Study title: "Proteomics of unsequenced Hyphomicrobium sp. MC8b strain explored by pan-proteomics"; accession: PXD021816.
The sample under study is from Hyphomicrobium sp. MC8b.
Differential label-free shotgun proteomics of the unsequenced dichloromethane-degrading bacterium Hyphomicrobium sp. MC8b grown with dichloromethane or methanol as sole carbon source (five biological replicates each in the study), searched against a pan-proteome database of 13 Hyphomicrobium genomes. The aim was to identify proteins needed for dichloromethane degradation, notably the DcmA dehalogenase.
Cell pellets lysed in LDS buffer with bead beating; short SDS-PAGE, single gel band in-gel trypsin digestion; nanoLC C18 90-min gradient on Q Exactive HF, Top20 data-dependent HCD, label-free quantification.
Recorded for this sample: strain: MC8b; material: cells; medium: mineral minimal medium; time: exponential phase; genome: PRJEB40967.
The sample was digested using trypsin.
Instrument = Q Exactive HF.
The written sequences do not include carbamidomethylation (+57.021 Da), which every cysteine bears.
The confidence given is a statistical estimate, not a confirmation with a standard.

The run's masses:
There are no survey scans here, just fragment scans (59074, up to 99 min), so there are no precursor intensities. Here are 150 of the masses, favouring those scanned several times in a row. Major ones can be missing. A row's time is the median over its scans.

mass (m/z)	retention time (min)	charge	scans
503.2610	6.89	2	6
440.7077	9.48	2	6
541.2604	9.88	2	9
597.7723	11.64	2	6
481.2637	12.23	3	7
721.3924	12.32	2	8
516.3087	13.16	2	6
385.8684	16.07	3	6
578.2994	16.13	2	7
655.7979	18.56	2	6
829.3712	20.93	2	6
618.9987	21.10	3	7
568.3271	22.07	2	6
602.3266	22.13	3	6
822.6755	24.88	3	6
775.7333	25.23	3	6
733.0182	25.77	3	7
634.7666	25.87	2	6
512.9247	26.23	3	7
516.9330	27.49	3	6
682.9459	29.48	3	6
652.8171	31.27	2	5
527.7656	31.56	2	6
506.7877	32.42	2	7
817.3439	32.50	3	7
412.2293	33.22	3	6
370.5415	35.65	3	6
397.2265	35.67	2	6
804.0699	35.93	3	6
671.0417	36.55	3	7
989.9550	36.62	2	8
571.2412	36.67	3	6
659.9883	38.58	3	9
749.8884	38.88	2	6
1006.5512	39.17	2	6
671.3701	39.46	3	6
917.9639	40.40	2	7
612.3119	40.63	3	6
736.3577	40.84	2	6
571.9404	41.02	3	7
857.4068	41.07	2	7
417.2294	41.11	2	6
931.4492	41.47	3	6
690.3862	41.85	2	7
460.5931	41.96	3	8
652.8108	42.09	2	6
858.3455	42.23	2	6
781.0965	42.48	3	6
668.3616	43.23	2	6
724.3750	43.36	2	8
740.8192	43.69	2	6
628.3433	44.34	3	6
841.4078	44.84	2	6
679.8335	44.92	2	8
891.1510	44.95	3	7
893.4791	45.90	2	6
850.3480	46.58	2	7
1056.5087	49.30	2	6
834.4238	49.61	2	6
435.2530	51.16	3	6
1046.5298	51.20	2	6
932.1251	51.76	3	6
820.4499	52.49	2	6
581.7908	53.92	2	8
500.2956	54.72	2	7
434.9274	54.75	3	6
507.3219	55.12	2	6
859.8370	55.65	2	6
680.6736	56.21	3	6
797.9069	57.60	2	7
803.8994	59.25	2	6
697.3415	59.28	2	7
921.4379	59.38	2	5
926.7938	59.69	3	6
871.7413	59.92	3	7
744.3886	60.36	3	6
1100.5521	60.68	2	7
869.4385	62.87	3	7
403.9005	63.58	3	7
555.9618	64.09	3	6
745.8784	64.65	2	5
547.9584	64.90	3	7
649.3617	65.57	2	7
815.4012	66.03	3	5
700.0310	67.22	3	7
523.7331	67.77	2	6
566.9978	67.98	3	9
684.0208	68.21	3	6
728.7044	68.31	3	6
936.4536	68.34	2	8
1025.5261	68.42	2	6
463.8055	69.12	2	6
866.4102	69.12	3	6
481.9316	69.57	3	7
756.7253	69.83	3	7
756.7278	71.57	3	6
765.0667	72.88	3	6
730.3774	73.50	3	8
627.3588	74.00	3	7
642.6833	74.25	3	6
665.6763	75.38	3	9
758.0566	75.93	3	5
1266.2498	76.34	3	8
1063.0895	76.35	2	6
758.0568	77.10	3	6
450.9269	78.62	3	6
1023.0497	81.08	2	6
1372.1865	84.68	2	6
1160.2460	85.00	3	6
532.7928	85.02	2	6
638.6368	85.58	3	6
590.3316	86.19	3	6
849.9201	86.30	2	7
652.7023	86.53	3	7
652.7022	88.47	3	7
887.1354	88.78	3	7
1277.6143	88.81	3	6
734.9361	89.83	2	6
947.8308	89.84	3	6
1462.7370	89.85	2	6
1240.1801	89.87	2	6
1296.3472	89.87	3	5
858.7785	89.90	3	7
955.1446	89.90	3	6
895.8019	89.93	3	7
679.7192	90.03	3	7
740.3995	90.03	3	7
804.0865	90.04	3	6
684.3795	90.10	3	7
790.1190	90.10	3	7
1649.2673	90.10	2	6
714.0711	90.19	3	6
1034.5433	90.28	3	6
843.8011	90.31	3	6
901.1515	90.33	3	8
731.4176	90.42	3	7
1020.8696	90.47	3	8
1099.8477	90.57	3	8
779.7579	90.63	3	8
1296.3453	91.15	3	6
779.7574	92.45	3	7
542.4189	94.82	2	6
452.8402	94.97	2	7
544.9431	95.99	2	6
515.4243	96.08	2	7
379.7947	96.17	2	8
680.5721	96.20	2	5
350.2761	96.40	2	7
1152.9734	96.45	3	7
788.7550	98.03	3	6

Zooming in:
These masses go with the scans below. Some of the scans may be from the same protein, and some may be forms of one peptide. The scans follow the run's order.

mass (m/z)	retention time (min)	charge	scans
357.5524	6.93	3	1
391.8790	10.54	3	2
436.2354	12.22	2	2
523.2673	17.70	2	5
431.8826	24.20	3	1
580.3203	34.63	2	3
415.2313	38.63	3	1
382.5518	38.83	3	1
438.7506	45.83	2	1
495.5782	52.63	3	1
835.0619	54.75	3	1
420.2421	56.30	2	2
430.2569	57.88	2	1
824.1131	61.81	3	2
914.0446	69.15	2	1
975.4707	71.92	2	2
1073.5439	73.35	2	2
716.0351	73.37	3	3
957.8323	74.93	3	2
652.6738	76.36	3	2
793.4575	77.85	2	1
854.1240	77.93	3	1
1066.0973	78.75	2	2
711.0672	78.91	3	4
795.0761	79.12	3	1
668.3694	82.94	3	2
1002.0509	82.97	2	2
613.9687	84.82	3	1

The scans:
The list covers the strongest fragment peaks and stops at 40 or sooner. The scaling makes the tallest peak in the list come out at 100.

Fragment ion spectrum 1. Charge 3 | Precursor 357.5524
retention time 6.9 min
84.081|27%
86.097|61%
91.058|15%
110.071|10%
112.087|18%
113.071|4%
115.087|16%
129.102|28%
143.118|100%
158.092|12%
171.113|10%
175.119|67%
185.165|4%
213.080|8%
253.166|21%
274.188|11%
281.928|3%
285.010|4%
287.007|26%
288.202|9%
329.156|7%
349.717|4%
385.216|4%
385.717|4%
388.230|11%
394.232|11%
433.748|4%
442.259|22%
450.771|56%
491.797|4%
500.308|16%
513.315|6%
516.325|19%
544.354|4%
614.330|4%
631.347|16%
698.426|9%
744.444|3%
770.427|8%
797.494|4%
Ion assignments:
y(1) +R 175.119
y(2) +V 274.188
y(3) +N 388.230
y(4) +K 516.325
y(5) +D 631.347
y(6)++ +R 394.232
y(7)++ +L 450.771
y(8)++ +V 500.308
b(2) +AV 171.113
y(1)-NH3 158.092
y(5)-NH3 614.330
y(6)-NH3 770.427
y(6)-NH3++ 385.717
y(7)-NH3++ 442.259
y(8)-NH3++ 491.797
a(2) 143.118
internal-LRD 385.216
internal-LRDK 513.315
K-NH3 immonium 84.081
L/I immonium 86.097
R-NH3 immonium 112.087
Top candidate: AVLRDKNVR - firm

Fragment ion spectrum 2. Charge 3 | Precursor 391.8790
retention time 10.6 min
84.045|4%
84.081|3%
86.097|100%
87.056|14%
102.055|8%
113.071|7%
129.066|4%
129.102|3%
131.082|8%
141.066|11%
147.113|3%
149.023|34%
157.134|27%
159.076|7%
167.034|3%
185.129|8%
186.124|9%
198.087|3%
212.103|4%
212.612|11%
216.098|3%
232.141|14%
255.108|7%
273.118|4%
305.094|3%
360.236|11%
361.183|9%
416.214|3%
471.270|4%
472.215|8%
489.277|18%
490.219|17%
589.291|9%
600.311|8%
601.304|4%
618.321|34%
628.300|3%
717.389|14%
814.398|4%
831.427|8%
Ion assignments:
y(1) +K 147.113
y(3) +GR 360.236
y(4) +E 489.277
y(5) +E 618.321
y(6) +V 717.389
y(7) +N 831.427
y(7)++ 416.214
b(2) +LA 185.129
b(8) 814.398
y(1)-H2O 129.102
y(4)-H2O 471.270
y(5)-H2O 600.311
a(2) 157.134
internal-AG 129.066
internal-GT-CO 131.082
internal-GT-H2O 141.066
internal-GT 159.076
internal-TN-H2O 198.087
internal-TN 216.098
internal-GTN-H2O 255.108
internal-GTN 273.118
internal-EEGR 472.215
E-H2O immonium 84.045
K-NH3 immonium 84.081
L/I immonium 86.097
N immonium 87.056
E immonium 102.055
Top candidate: LAGTNVEEGRK - firm

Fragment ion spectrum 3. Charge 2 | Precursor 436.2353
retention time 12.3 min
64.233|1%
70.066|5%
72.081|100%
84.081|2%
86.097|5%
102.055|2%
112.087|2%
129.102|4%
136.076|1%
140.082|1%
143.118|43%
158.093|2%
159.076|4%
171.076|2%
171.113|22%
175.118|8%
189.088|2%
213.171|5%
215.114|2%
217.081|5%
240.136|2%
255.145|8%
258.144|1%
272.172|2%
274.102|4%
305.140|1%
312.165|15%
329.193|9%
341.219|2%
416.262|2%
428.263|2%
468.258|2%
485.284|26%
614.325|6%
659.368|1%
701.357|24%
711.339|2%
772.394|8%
Ion assignments:
y(1) +R 175.118
y(2) +P 272.172
y(3) +G 329.193
y(4) +V 428.263
y(5) +G 485.284
y(6) +Q[+0.9840] 614.325
y(7) +S 701.357
y(8) +A 772.394
b(2) +VA 171.113
b(3) +S 258.144
y(1)-NH3 158.093
y(2)-NH3 255.145
y(3)-NH3 312.165
y(5)-NH3 468.258
b(3)-H2O 240.136
a(2) 143.118
internal-AS 159.076
internal-SQ[+0.9840]-CO 189.088
internal-SQ[+0.9840] 217.081
internal-SQ[+0.9840]G 274.102
P immonium 70.066
V immonium 72.081
R-NH3 immonium 112.087
Top candidate: VASQ[+0.9840]GVGPR - firm

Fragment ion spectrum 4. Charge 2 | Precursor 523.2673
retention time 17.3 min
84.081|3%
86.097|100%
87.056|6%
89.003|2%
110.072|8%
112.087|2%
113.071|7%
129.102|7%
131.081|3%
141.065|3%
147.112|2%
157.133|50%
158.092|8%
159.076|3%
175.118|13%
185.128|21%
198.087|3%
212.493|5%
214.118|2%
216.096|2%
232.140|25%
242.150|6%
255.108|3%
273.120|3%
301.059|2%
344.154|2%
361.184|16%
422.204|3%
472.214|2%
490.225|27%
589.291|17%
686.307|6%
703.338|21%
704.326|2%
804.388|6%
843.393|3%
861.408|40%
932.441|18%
Compared with scan 2, the neutral mass is about 128.10 Da lighter. Shared peaks include scan 2's b(2). Moved by the same mass: that scan's y(3) to 232.140 (y(2) here), y(4) to 361.184 (y(3) here), y(5) to 490.225 (y(4) here), y(6) to 589.291 (y(5) here), y(7) to 703.338 (y(6) here).
Ion assignments:
y(1) +R 175.118
y(2) +G 232.140
y(3) +E 361.184
y(4) +E 490.225
y(5) +V 589.291
y(6) +N 703.338
y(7) +T 804.388
y(8) +G 861.408
y(9) +A 932.441
b(2) +LA 185.128
b(3) +G 242.150
y(1)-NH3 158.092
y(3)-NH3 344.154
y(4)-H2O 472.214
y(6)-NH3 686.307
y(8)-H2O 843.393
y(8)-H2O++ 422.204
a(2) 157.133
internal-GT-CO 131.081
internal-GT-H2O 141.065
internal-GT 159.076
internal-TN-H2O 198.087
internal-NV 214.118
internal-TN 216.096
internal-GTN-H2O 255.108
internal-GTN 273.120
L/I immonium 86.097
N immonium 87.056
R-NH3 immonium 112.087
Top candidate: LAGTNVEEGR - firm

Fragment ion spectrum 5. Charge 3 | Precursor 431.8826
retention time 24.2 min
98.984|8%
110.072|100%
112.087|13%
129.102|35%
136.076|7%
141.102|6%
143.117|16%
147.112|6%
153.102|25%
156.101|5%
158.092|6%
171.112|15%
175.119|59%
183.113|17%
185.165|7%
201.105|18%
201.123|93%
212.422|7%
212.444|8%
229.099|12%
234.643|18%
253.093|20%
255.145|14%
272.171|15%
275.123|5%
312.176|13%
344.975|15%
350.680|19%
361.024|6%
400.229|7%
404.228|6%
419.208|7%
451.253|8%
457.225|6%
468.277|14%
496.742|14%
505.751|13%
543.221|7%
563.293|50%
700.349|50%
Ion assignments:
y(1) +R 175.119
y(2) +P 272.171
y(3) +Q 400.229
y(4) +Y 563.293
y(5) +H 700.349
y(5)++ 350.680
y(6)++ +H 419.208
b(4) 457.225
y(1)-NH3 158.092
y(2)-NH3 255.145
a(2) 201.123
internal-DH 253.093
internal-HH 275.123
H immonium 110.072
R-NH3 immonium 112.087
Y immonium 136.076
Top candidate: DLIDHHYQPR - firm

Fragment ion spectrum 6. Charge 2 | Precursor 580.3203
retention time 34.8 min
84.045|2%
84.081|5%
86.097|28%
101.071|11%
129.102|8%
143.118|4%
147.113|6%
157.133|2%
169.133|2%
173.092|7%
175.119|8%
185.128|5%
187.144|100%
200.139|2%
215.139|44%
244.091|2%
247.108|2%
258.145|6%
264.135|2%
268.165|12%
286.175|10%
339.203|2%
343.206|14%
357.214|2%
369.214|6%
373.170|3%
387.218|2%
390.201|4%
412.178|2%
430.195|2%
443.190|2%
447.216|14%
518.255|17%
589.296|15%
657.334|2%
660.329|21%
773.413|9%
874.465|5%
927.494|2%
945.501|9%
Ion assignments:
y(1) +K 147.113
y(3) +NE 390.201
y(4) +G 447.216
y(5) +A 518.255
y(6) +A 589.296
y(7) +A 660.329
y(8) +L 773.413
y(9) +T 874.465
y(10) +A 945.501
b(2) +TL 215.139
b(3) +A 286.175
b(4) +T 387.218
y(1)-H2O 129.102
y(2)-H2O 258.145
y(3)-NH3 373.170
y(4)-NH3 430.195
y(10)-H2O 927.494
b(3)-H2O 268.165
b(4)-H2O 369.214
a(2) 187.144
internal-LA-CO 157.133
internal-AT 173.092
internal-LA 185.128
internal-NE 244.091
internal-ATLA 357.214
E-H2O immonium 84.045
K-NH3 immonium 84.081
L/I immonium 86.097
Top candidate: TLATLAAAGNEK - firm

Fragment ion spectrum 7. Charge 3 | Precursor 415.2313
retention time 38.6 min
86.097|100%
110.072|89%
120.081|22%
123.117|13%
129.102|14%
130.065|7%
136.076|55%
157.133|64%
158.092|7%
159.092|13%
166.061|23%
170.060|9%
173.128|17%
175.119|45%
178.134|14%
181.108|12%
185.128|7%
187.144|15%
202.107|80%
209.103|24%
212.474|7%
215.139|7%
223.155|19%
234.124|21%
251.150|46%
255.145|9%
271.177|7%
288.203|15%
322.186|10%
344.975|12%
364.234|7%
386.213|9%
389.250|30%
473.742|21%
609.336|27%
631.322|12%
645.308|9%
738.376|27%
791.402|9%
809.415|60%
Ion assignments:
y(1) +R 175.119
y(2) +I 288.203
y(3) +T 389.250
y(5) +GY 609.336
y(6) +E 738.376
y(7) +A 809.415
y(8)++ +H 473.742
b(2) +AL 185.128
y(1)-NH3 158.092
y(2)-NH3 271.177
y(7)-H2O 791.402
a(2) 157.133
internal-HA-CO 181.108
internal-TI-CO 187.144
internal-HA 209.103
internal-TI 215.139
internal-LH-CO 223.155
internal-LH 251.150
internal-LHA 322.186
internal-LLH 364.234
L/I immonium 86.097
H immonium 110.072
Y immonium 136.076
Top candidate: ALLHAEGYTIR - firm

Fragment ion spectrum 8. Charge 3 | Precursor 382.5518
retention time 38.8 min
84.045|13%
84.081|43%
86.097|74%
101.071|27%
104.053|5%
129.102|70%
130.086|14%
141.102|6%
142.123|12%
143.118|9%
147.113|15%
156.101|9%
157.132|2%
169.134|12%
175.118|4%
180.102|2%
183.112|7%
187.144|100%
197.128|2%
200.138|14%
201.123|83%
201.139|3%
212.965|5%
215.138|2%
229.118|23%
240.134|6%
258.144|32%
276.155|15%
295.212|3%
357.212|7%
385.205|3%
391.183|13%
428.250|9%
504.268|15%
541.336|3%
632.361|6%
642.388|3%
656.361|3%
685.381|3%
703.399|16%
Ion assignments:
y(1) +K 147.113
y(2) +E 276.155
y(3) +D 391.183
y(4) +L 504.268
y(5) +K 632.361
y(6) +A 703.399
b(2) +TI 215.138
b(6) 642.388
y(1)-H2O 129.102
y(1)-NH3 130.086
y(2)-H2O 258.144
b(2)-H2O 197.128
a(2) 187.144
internal-AK 200.138
internal-ID-CO 201.123
internal-ID 229.118
internal-KLD 357.212
internal-DLAK 428.250
E-H2O immonium 84.045
K-NH3 immonium 84.081
L/I immonium 86.097
Top candidate: TIDLAKLDEK - fair; TIDIAKLDEK - speculative
I/L variants: identical fragment masses.

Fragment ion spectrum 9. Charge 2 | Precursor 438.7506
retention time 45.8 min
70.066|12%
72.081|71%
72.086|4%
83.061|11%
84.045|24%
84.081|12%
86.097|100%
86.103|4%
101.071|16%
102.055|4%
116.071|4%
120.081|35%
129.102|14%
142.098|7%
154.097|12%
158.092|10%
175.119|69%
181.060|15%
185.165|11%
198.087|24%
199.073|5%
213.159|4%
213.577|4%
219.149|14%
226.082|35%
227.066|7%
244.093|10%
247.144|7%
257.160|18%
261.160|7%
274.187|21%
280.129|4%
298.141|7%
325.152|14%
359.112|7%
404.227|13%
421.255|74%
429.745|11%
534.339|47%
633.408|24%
Ion assignments:
y(1) +R 175.119
y(2) +V 274.187
y(3) +F 421.255
y(5) +IV 633.408
b(2) +QD 244.093
y(1)-NH3 158.092
y(2)-NH3 257.160
y(3)-NH3 404.227
b(2)-H2O 226.082
b(2)-NH3 227.066
a(1) 101.071
prec-H2O++ 429.745
internal-IV-CO 185.165
internal-IV 213.159
internal-VF-CO 219.149
internal-VF 247.144
V immonium 72.081
Q-NH3 immonium 84.045
L/I immonium 86.097
F immonium 120.081
Top candidate: QDIVFVR - fair; QDVIFVR - speculative
The order of two neighbouring residues is in doubt.

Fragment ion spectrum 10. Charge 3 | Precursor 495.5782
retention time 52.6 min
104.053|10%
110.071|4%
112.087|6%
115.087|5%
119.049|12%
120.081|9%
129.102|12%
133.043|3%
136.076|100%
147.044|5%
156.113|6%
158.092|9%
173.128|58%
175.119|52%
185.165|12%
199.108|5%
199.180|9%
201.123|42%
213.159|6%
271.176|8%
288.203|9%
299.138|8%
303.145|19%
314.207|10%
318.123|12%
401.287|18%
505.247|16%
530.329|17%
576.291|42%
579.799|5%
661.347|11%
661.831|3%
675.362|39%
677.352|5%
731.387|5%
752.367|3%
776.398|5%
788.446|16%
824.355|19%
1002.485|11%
Ion assignments:
y(1) +R 175.119
y(2) +L 288.203
y(3) +L 401.287
y(4) +E 530.329
y(6) +DM 776.398
y(8) +PE 1002.485
y(9)++ +R 579.799
b(6) 824.355
y(1)-NH3 158.092
y(2)-NH3 271.176
a(2) 299.138
M immonium 104.053
R-NH3 immonium 112.087
Y immonium 136.076
Top candidate: YYRPEDMELLR - firm

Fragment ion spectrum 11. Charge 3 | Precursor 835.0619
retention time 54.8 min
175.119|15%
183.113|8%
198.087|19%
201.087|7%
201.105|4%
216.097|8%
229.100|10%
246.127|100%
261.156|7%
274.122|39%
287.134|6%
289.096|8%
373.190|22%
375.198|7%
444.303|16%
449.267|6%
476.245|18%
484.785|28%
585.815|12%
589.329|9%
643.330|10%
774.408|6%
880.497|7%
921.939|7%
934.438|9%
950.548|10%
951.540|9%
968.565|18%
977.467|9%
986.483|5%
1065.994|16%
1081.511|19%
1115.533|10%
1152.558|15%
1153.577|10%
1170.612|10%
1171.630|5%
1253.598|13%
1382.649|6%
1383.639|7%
Ion assignments:
y(1) +R 175.119
y(3) +LR 444.303
y(8)++ 449.267
y(9) +A 968.565
y(9)++ 484.785
y(11) +SD 1170.612
y(11)++ 585.815
y(12)++ +D 643.330
y(19)++ 1065.994
y(20)++ +V 1115.533
b(2) +CL 274.122
b(3) +V 373.190
y(8)-NH3 880.497
y(9)-H2O 950.548
y(9)-NH3 951.540
y(13)-NH3 1383.639
y(18)-NH3++ 977.467
a(2) 246.127
internal-CQ 289.096
Top candidate: CLVCQNQSIDDSDAPLAGDLRR - good
Probably mixed in: GSAAETAFCNALTNNK [z=2] - b(3) 216.097, y(2) 261.156, b(4) 287.134, y(3) 375.198, y(4) 476.245, y(5) 589.329, y(7) 774.408, y(8) 934.438, y(9) 1081.511, y(11) 1253.598

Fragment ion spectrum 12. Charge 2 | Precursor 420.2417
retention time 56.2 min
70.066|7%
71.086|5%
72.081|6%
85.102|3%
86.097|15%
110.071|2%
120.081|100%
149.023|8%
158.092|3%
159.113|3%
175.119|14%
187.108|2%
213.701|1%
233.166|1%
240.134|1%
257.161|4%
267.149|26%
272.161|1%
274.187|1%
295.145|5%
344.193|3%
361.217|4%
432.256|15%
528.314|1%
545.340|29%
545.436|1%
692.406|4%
Ion assignments:
y(1) +R 175.119
y(2) +V 274.187
y(3) +S 361.217
y(4) +A 432.256
y(5) +L 545.340
y(6) +F 692.406
b(2) +FF 295.145
y(1)-NH3 158.092
y(2)-NH3 257.161
y(3)-NH3 344.193
y(5)-NH3 528.314
a(2) 267.149
internal-SV-CO 159.113
internal-SV 187.108
internal-LAS 272.161
V immonium 72.081
L/I immonium 86.097
F immonium 120.081
Top candidate: FFLASVR - firm

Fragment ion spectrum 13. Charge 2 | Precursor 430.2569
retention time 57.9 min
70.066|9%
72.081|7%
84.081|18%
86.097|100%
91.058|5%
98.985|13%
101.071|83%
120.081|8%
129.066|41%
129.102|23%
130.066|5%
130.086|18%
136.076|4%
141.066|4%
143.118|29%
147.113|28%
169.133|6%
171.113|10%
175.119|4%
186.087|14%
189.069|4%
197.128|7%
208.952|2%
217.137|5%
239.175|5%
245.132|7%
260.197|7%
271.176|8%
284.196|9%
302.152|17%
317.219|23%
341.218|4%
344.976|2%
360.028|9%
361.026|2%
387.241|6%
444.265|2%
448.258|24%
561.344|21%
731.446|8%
Ion assignments:
y(1) +K 147.113
y(2) +L 260.197
y(3) +G 317.219
y(4) +M 448.258
y(5) +L 561.344
y(7) +GL 731.446
b(2) +GA 129.066
b(3) +G 186.087
y(1)-H2O 129.102
y(1)-NH3 130.086
a(2) 101.071
internal-GL-CO 143.118
internal-GL 171.113
internal-MG 189.069
internal-LM-CO 217.137
internal-LM 245.132
internal-GLL 284.196
internal-LMG 302.152
K-NH3 immonium 84.081
L/I immonium 86.097
Top candidate: GAGLLMGLK - firm

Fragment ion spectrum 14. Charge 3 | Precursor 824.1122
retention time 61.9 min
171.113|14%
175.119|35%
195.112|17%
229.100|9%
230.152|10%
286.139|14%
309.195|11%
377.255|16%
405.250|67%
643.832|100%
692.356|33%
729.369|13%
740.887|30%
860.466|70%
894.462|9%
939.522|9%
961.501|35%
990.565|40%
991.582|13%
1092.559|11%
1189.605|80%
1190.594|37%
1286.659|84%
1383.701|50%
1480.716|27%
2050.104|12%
Ion assignments:
y(1) +R 175.119
y(8) 860.466
y(9) +T 961.501
y(10) +M 1092.559
y(11) +P 1189.605
y(12) +P 1286.659
y(12)++ 643.832
y(13) +P 1383.701
y(13)++ 692.356
y(14)++ +P 740.887
b(2) +VA 171.113
b(3) +D 286.139
b(10) 990.565
internal-PP 195.112
internal-PM 229.100
internal-TK 230.152
internal-PPPL 405.250
Top candidate: VADATKPPPLPPPPMTPSAPYAVR - good

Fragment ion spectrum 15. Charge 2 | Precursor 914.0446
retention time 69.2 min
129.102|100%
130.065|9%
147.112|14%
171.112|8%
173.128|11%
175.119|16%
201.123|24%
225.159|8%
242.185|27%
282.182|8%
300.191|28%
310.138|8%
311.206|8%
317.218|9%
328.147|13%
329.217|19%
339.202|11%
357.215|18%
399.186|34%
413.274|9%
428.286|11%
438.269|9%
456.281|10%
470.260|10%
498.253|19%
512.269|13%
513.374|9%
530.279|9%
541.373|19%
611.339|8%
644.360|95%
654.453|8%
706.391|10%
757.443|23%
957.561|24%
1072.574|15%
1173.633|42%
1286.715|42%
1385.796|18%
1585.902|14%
Ion assignments:
y(1) +K 147.112
y(3) +AV 317.218
y(6) +PTE 644.360
y(7) +L 757.443
y(11) 1173.633
y(12) +I 1286.715
y(13) +V 1385.796
y(15) +SL 1585.902
b(2) +LK 242.185
b(3) +S 329.217
b(5) +LV 541.373
b(6) +I 654.453
b(9) +TDS 957.561
y(1)-H2O 129.102
y(3)-NH3 300.191
y(5)-NH3 530.279
b(2)-NH3 225.159
b(3)-H2O 311.206
a(5) 513.374
internal-AV 171.112
internal-SL-CO 173.128
internal-SL 201.123
internal-PTE-H2O 310.138
internal-PTE 328.147
internal-PTEA 399.186
internal-SLVI 413.274
internal-KSLV 428.286
internal-PTEAV 498.253
Top candidate: LKSLVITDSILPTEAVK - firm

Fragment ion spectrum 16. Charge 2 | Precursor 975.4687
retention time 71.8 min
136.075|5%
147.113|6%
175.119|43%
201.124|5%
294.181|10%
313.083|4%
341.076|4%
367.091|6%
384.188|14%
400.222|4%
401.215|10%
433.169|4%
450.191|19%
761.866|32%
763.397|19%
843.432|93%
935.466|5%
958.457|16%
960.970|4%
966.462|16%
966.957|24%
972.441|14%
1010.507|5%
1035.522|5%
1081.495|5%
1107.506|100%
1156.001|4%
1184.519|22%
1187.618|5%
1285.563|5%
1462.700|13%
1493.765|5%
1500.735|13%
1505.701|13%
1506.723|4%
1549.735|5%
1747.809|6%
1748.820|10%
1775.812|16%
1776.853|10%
Ion assignments:
y(1) +R 175.119
y(3) +PE 401.215
y(9) 843.432
y(10) +D 958.457
y(15) 1500.735
b(5) 450.191
b(11) 1107.506
b(16) 1462.700
b(17) +S 1549.735
b(19) +PE 1775.812
y(3)-NH3 384.188
y(18)-H2O 1747.809
prec-H2O++ 966.462
prec-NH3++ 966.957
y(18)-H2O M+1 1748.820
Top candidate: LAGGEPANFLDIGGGASPER with a sodium ion in place of a proton (+21.982 Da); the site is not settled - tentative

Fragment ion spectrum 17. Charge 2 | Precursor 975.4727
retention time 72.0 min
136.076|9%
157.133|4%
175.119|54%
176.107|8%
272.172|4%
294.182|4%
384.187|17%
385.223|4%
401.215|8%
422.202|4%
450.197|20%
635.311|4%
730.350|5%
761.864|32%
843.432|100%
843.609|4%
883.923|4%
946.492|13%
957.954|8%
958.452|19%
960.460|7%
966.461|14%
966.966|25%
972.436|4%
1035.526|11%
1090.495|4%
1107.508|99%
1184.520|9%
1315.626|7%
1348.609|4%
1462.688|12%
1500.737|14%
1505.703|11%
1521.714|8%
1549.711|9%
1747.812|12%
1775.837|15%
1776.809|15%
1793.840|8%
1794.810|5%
Ion assignments:
y(1) +R 175.119
y(3) +PE 401.215
y(8) 730.350
y(9) +I 843.432
y(10) +D 958.452
y(15) 1500.737
b(5) 450.197
b(11) 1107.508
b(16) 1462.688
b(17) +S 1549.711
b(19) +PE 1775.837
y(3)-NH3 384.187
y(13)-NH3 1315.626
y(18)-H2O 1747.812
b(11)-NH3 1090.495
a(2) 157.133
a(5) 422.202
prec-H2O++ 966.461
prec-NH3++ 966.966
Top candidate: LAGGEPANFLDIGGGASPER + a sodium ion in place of a proton (+21.982 Da) (site open) - tentative

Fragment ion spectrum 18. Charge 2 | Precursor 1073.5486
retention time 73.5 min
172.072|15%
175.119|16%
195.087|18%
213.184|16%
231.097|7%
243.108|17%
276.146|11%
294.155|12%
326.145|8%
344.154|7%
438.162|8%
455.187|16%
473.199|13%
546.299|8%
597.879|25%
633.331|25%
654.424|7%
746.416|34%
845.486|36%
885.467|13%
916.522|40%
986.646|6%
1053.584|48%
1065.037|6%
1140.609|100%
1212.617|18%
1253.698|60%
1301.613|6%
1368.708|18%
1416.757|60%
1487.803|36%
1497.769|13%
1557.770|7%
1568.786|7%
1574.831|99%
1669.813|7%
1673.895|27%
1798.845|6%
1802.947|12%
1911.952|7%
Ion assignments:
y(1) +R 175.119
y(6) 546.299
y(7) +S 633.331
y(8) +L 746.416
y(9) +V 845.486
y(10) +A 916.522
y(11) +H 1053.584
y(12) +S 1140.609
y(13) +I 1253.698
y(14) +Y 1416.757
y(15) +A 1487.803
y(16) +S 1574.831
y(17) +V 1673.895
y(18) +E 1802.947
b(2) +NG 172.072
b(3) +A 243.108
b(4) +T 344.154
b(5) +E 473.199
b(13) 1301.613
b(4)-H2O 326.145
b(5)-H2O 455.187
prec-NH3++ 1065.037
internal-TE 231.097
Top candidate: NGATEVSAYISHAVLSGGAVSR - firm

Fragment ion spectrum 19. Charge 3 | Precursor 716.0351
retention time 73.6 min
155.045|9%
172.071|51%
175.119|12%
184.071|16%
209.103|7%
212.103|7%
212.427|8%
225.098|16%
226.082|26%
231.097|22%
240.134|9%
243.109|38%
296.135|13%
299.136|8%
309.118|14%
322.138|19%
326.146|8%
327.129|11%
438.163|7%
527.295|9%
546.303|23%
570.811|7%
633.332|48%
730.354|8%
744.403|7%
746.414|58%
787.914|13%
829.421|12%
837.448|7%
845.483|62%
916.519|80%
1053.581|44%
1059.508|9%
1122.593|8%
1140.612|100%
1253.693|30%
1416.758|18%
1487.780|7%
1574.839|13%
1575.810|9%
The same neutral mass as scan 18, at another charge and at about the same time. Shared peaks include that scan's y(8), y(9), y(10), y(11), y(12), y(13), y(14) and y(16).
Ion assignments:
y(1) +R 175.119
y(6) 546.303
y(7) +S 633.332
y(8) +L 746.414
y(9) +V 845.483
y(10) +A 916.519
y(11) +H 1053.581
y(11)++ 527.295
y(12) +S 1140.612
y(12)++ 570.811
y(13) +I 1253.693
y(14) +Y 1416.758
y(15)++ +A 744.403
y(16) +S 1574.839
y(16)++ 787.914
y(17)++ +V 837.448
b(2) +NG 172.071
b(3) +A 243.109
b(17)++ 829.421
y(12)-H2O 1122.593
b(2)-NH3 155.045
b(3)-H2O 225.098
b(3)-NH3 226.082
b(4)-H2O 326.146
b(4)-NH3 327.129
internal-HA 209.103
internal-TE 231.097
internal-SHA 296.135
internal-SAY 322.138
Top candidate: NGATEVSAYISHAVLSGGAVSR - firm

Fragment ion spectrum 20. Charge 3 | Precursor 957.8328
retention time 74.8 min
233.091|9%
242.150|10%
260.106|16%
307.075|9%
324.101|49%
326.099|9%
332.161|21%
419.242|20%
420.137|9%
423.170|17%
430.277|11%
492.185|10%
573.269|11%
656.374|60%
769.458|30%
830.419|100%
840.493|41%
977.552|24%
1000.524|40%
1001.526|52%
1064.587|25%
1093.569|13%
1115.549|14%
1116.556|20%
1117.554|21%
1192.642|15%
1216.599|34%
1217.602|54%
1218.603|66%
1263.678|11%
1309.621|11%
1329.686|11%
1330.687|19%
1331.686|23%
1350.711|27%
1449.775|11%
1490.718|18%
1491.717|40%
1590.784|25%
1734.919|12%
Ion assignments: none made
Top candidate: no confident match

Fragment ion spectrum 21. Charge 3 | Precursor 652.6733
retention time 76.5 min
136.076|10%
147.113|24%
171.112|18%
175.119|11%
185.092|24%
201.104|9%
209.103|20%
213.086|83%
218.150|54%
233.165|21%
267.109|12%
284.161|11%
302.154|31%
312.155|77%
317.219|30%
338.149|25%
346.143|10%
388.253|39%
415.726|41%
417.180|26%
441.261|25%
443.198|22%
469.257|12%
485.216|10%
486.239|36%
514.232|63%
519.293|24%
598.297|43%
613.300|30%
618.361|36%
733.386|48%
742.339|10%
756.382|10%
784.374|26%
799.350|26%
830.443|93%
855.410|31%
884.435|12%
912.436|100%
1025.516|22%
Ion assignments:
y(1) +K 147.113
y(2) +A 218.150
y(3) +V 317.219
y(4) +A 388.253
y(5) +M 519.293
y(6) +V 618.361
y(7) +D 733.386
y(8) +P 830.443
y(8)++ 415.726
b(4) 469.257
b(5) +E 598.297
b(6) +W 784.374
b(7) +A 855.410
b(8) +G 912.436
b(9) +I 1025.516
a(2) 233.165
a(4) 441.261
a(6) 756.382
a(8) 884.435
internal-GI 171.112
internal-PD-CO 185.092
internal-AH 209.103
internal-PD 213.086
internal-HE 267.109
internal-VMA 302.154
internal-PDV 312.155
internal-DVM 346.143
internal-DVMA 417.180
internal-PDVM 443.198
internal-FAHE 485.216
internal-PDVMA 514.232
internal-PDVMAV 613.300
Top candidate: LFAHEWAGITPDVMAVAK - firm

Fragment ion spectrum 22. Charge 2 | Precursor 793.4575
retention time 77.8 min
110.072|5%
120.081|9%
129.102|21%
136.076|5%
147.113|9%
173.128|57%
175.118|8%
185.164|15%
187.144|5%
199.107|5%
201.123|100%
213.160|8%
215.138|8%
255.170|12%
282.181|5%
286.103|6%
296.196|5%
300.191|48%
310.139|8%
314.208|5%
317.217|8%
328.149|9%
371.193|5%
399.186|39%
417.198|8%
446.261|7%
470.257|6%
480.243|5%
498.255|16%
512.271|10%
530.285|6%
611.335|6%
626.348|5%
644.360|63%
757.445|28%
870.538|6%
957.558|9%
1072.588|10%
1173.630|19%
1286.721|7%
Relative to scan 15, this peptide measures about 241.17 Da lighter. Shared peaks include that scan's y(1), y(3), y(6), y(7), y(11) and y(12). Moved by the same mass: that scan's b(5) to 300.191 (b(3) here).
Ion assignments:
y(1) +K 147.113
y(3) +AV 317.217
y(4) +E 446.261
y(6) +PT 644.360
y(7) +L 757.445
y(9) +SI 957.558
y(10) +D 1072.588
y(11) +T 1173.630
y(12) +I 1286.721
b(2) +SL 201.123
b(3) +V 300.191
y(1)-H2O 129.102
y(5)-NH3 530.285
y(6)-H2O 626.348
b(3)-H2O 282.181
b(6)-H2O 611.335
a(2) 173.128
internal-LV-CO 185.164
internal-IT-CO 187.144
internal-PT 199.107
internal-LV 213.160
internal-IT 215.138
internal-VIT-H2O 296.196
internal-PTE-H2O 310.139
internal-VIT 314.208
internal-PTE 328.149
internal-PTEA 399.186
internal-ITDS 417.198
internal-PTEAV 498.255
Top candidate: SLVITDSILPTEAVK - firm

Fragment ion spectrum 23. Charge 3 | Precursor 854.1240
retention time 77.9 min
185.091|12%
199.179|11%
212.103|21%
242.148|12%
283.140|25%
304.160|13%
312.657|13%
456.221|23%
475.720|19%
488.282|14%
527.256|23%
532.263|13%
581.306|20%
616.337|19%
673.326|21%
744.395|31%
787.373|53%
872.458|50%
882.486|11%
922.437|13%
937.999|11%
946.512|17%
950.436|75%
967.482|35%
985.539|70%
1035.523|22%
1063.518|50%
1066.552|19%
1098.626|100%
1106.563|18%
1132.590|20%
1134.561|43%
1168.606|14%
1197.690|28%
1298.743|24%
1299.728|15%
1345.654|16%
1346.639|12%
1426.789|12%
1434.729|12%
Ion assignments: none made
Top candidate: not identified

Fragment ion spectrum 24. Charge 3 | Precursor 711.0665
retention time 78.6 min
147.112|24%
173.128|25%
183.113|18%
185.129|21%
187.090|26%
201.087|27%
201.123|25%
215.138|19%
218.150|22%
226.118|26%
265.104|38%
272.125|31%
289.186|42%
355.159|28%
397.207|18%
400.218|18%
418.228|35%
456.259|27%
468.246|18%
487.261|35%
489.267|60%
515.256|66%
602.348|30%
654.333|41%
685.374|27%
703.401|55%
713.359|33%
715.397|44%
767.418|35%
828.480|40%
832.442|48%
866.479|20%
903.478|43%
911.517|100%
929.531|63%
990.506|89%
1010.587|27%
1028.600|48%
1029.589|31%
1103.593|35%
Ion assignments: none made
Top candidate: unidentified

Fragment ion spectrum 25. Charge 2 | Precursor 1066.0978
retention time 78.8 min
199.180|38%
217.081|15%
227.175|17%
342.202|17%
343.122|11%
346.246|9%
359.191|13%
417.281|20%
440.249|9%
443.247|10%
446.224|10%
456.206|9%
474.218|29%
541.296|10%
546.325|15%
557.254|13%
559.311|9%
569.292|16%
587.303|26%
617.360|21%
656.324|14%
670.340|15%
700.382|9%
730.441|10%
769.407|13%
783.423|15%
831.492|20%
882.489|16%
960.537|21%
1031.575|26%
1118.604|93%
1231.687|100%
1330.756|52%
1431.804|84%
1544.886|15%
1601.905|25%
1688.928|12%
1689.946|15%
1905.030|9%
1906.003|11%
Ion assignments: none made
Top candidate: no reliable match

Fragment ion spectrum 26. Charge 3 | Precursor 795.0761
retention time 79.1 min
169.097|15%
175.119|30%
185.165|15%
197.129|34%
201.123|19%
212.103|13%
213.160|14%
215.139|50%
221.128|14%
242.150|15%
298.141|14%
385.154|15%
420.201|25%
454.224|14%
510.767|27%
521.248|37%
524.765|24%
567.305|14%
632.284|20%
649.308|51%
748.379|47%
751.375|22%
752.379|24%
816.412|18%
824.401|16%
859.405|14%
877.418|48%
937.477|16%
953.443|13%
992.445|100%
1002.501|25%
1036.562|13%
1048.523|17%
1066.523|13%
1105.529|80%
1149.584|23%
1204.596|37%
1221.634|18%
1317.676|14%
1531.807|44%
Ion assignments:
y(1) +R 175.119
y(4) +GMG 420.201
y(5) +T 521.248
y(6) +Q 649.308
y(7) +V 748.379
y(8) +E 877.418
y(9) +D 992.445
y(10) +L 1105.529
y(11) +V 1204.596
y(12) +L 1317.676
b(8) 953.443
b(9) +L 1066.523
y(6)-NH3 632.284
y(8)-H2O 859.405
b(3)-H2O 385.154
b(9)-H2O 1048.523
b(9)-H2O++ 524.765
b(18)-NH3++ 1002.501
a(2) 215.139
internal-LV-CO 185.165
internal-LV 213.160
Top candidate: ELCDKHGLLLVLDEVQTGMGR - firm

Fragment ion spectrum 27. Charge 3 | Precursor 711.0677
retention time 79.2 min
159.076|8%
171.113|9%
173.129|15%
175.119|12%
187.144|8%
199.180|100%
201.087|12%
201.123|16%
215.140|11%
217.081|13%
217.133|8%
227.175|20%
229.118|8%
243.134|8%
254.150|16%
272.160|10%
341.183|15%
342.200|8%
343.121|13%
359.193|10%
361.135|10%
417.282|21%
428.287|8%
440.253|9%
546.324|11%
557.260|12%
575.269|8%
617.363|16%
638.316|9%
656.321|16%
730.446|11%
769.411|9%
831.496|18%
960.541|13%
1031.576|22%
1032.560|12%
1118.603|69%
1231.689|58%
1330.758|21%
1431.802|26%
Ion assignments: none made
Top candidate: none found

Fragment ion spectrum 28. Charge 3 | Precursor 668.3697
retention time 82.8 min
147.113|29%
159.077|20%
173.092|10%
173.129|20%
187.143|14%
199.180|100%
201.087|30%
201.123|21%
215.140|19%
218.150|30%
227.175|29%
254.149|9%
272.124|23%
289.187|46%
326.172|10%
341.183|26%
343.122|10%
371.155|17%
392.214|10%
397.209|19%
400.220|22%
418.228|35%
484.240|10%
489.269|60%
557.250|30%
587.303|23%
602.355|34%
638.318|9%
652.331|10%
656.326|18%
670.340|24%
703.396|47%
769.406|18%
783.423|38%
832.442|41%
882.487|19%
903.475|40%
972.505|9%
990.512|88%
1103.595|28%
Ion assignments: none made
Top candidate: unassigned

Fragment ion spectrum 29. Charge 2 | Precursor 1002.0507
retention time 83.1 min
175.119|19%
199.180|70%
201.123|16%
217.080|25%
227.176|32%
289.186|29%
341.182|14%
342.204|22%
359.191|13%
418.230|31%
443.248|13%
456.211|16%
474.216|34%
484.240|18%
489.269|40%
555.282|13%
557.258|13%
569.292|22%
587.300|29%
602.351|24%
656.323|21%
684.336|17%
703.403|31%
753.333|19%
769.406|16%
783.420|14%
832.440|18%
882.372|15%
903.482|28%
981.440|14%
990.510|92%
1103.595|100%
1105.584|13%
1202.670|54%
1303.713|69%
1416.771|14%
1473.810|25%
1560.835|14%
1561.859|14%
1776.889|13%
Ion assignments: none made
Top candidate: not identified

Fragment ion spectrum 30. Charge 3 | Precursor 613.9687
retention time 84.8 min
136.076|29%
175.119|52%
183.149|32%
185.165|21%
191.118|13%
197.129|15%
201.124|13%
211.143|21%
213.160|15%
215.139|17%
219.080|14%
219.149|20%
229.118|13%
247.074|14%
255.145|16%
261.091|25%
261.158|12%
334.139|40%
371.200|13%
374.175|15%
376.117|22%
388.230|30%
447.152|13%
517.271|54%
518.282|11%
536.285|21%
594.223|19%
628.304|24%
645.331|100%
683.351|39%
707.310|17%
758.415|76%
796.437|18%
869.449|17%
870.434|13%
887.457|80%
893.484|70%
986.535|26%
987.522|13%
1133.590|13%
Ion assignments:
y(1) +R 175.119
y(3) +NV 388.230
y(4) +E 517.271
y(5) +Q 645.331
y(6) +I 758.415
y(7) +E 887.457
y(8) +V 986.535
y(9) +F 1133.590
b(3) +FAD 334.139
b(5) +ME 594.223
b(6) +I 707.310
y(3)-NH3 371.200
y(5)-NH3 628.304
y(7)-H2O 869.449
y(7)-NH3 870.434
a(2) 191.118
internal-VE-CO 201.124
internal-DM-CO 219.080
internal-VE 229.118
internal-DM 247.074
internal-ME 261.091
internal-IF 261.158
internal-MEI 374.175
internal-DME 376.117
internal-ADME 447.152
Top candidate: FADMEIFVEIQENVR - firm

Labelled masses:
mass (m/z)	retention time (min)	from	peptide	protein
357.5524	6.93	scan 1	AVLRDKNVR	sucC
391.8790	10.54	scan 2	LAGTNVEEGRK	sucC
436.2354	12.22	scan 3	VASQ[+0.9840]GVGPR	Glucose-6-phosphate isomerase (A0A1I7NLN8)
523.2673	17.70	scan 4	LAGTNVEEGR	sucC
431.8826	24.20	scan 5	DLIDHHYQPR	Uncharacterized protein (A0A1I7MZF8)
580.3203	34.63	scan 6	TLATLAAAGNEK	argD
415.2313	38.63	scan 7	ALLHAEGYTIR	MerR HTH family regulatory protein (A0A1I7NE68)
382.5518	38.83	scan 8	TIDLAKLDEK (I or L uncertain)	Glucose-6-phosphate isomerase (A0A1I7NLN8)
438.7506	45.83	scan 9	QDIVFVR (uncertain)	argD, if the peptide is right
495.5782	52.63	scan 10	YYRPEDMELLR	MerR HTH family regulatory protein (A0A1I7NE68)
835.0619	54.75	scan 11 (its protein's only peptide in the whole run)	CLVCQNQSIDDSDAPLAGDLRR	Cytochrome c-type biogenesis protein (A0A1I7NX06) (rests on one peptide)
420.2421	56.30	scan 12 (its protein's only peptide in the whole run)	FFLASVR	Crp/Fnr family transcriptional regulator (N0B7X2) (rests on one peptide)
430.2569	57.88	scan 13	GAGLLMGLK	argD
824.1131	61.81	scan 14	VADATKPPPLPPPPMTPSAPYAVR	Uncharacterized protein (A0A1I7MZF8)
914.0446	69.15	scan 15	LKSLVITDSILPTEAVK	prs
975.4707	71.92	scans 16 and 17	LAGGEPANFLDIGGGASPER + a sodium ion in place of a proton (+21.982 Da) (site open) (only a guess)	sucC, if the peptide is right
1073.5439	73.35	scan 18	NGATEVSAYISHAVLSGGAVSR	prs
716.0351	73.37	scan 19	NGATEVSAYISHAVLSGGAVSR	prs
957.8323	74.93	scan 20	no label	-
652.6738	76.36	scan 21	LFAHEWAGITPDVMAVAK	a variant or close relative of argD
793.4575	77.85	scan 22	SLVITDSILPTEAVK	prs
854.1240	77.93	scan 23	no label	-
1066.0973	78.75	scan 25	no label	-
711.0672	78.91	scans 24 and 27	no label	-
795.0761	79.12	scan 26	ELCDKHGLLLVLDEVQTGMGR	argD
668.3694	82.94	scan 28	no label	-
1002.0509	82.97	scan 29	no label	-
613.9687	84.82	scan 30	FADMEIFVEIQENVR	prs

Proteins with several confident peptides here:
- Scans 1, 2 and 4: 3 peptides of Succinate--CoA ligase [ADP-forming] subunit beta (sucC, A0A1I7NRW1, Hyphomicrobium facile). These scans cover residues 303-311 and 348-358 of its 388 residues. Scans 16 and 17 may belong here too.
- Scans 3 and 8: 2 peptides of Glucose-6-phosphate isomerase (SAMN04488557_2611, A0A1I7NLN8, Hyphomicrobium facile). These scans cover residues 346-354 and 397-406 of its 451 residues.
- Scans 5 and 14: 2 peptides of Uncharacterized protein (SAMN04488557_0854, A0A1I7MZF8, Hyphomicrobium facile). These scans cover residues 499-508 and 673-696 of its 701 residues.
- Scans 6, 13, 21 and 26: 4 peptides of Acetylornithine aminotransferase (argD, A0A1I7MTH4, Hyphomicrobium facile) or of its close relatives. Scan 9 may belong here too.
- Scans 7 and 10: 2 peptides of MerR HTH family regulatory protein (SAMN04488557_1789, A0A1I7NE68, Hyphomicrobium facile). These scans cover residues 46-56 and 60-70 of its 175 residues.
- Scans 15, 18, 19, 22 and 30: 4 peptides of Ribose-phosphate pyrophosphokinase (prs, N0BFL2, Hyphomicrobium denitrificans). These scans cover residues 32-46, 236-257 and 263-279 of its 311 residues.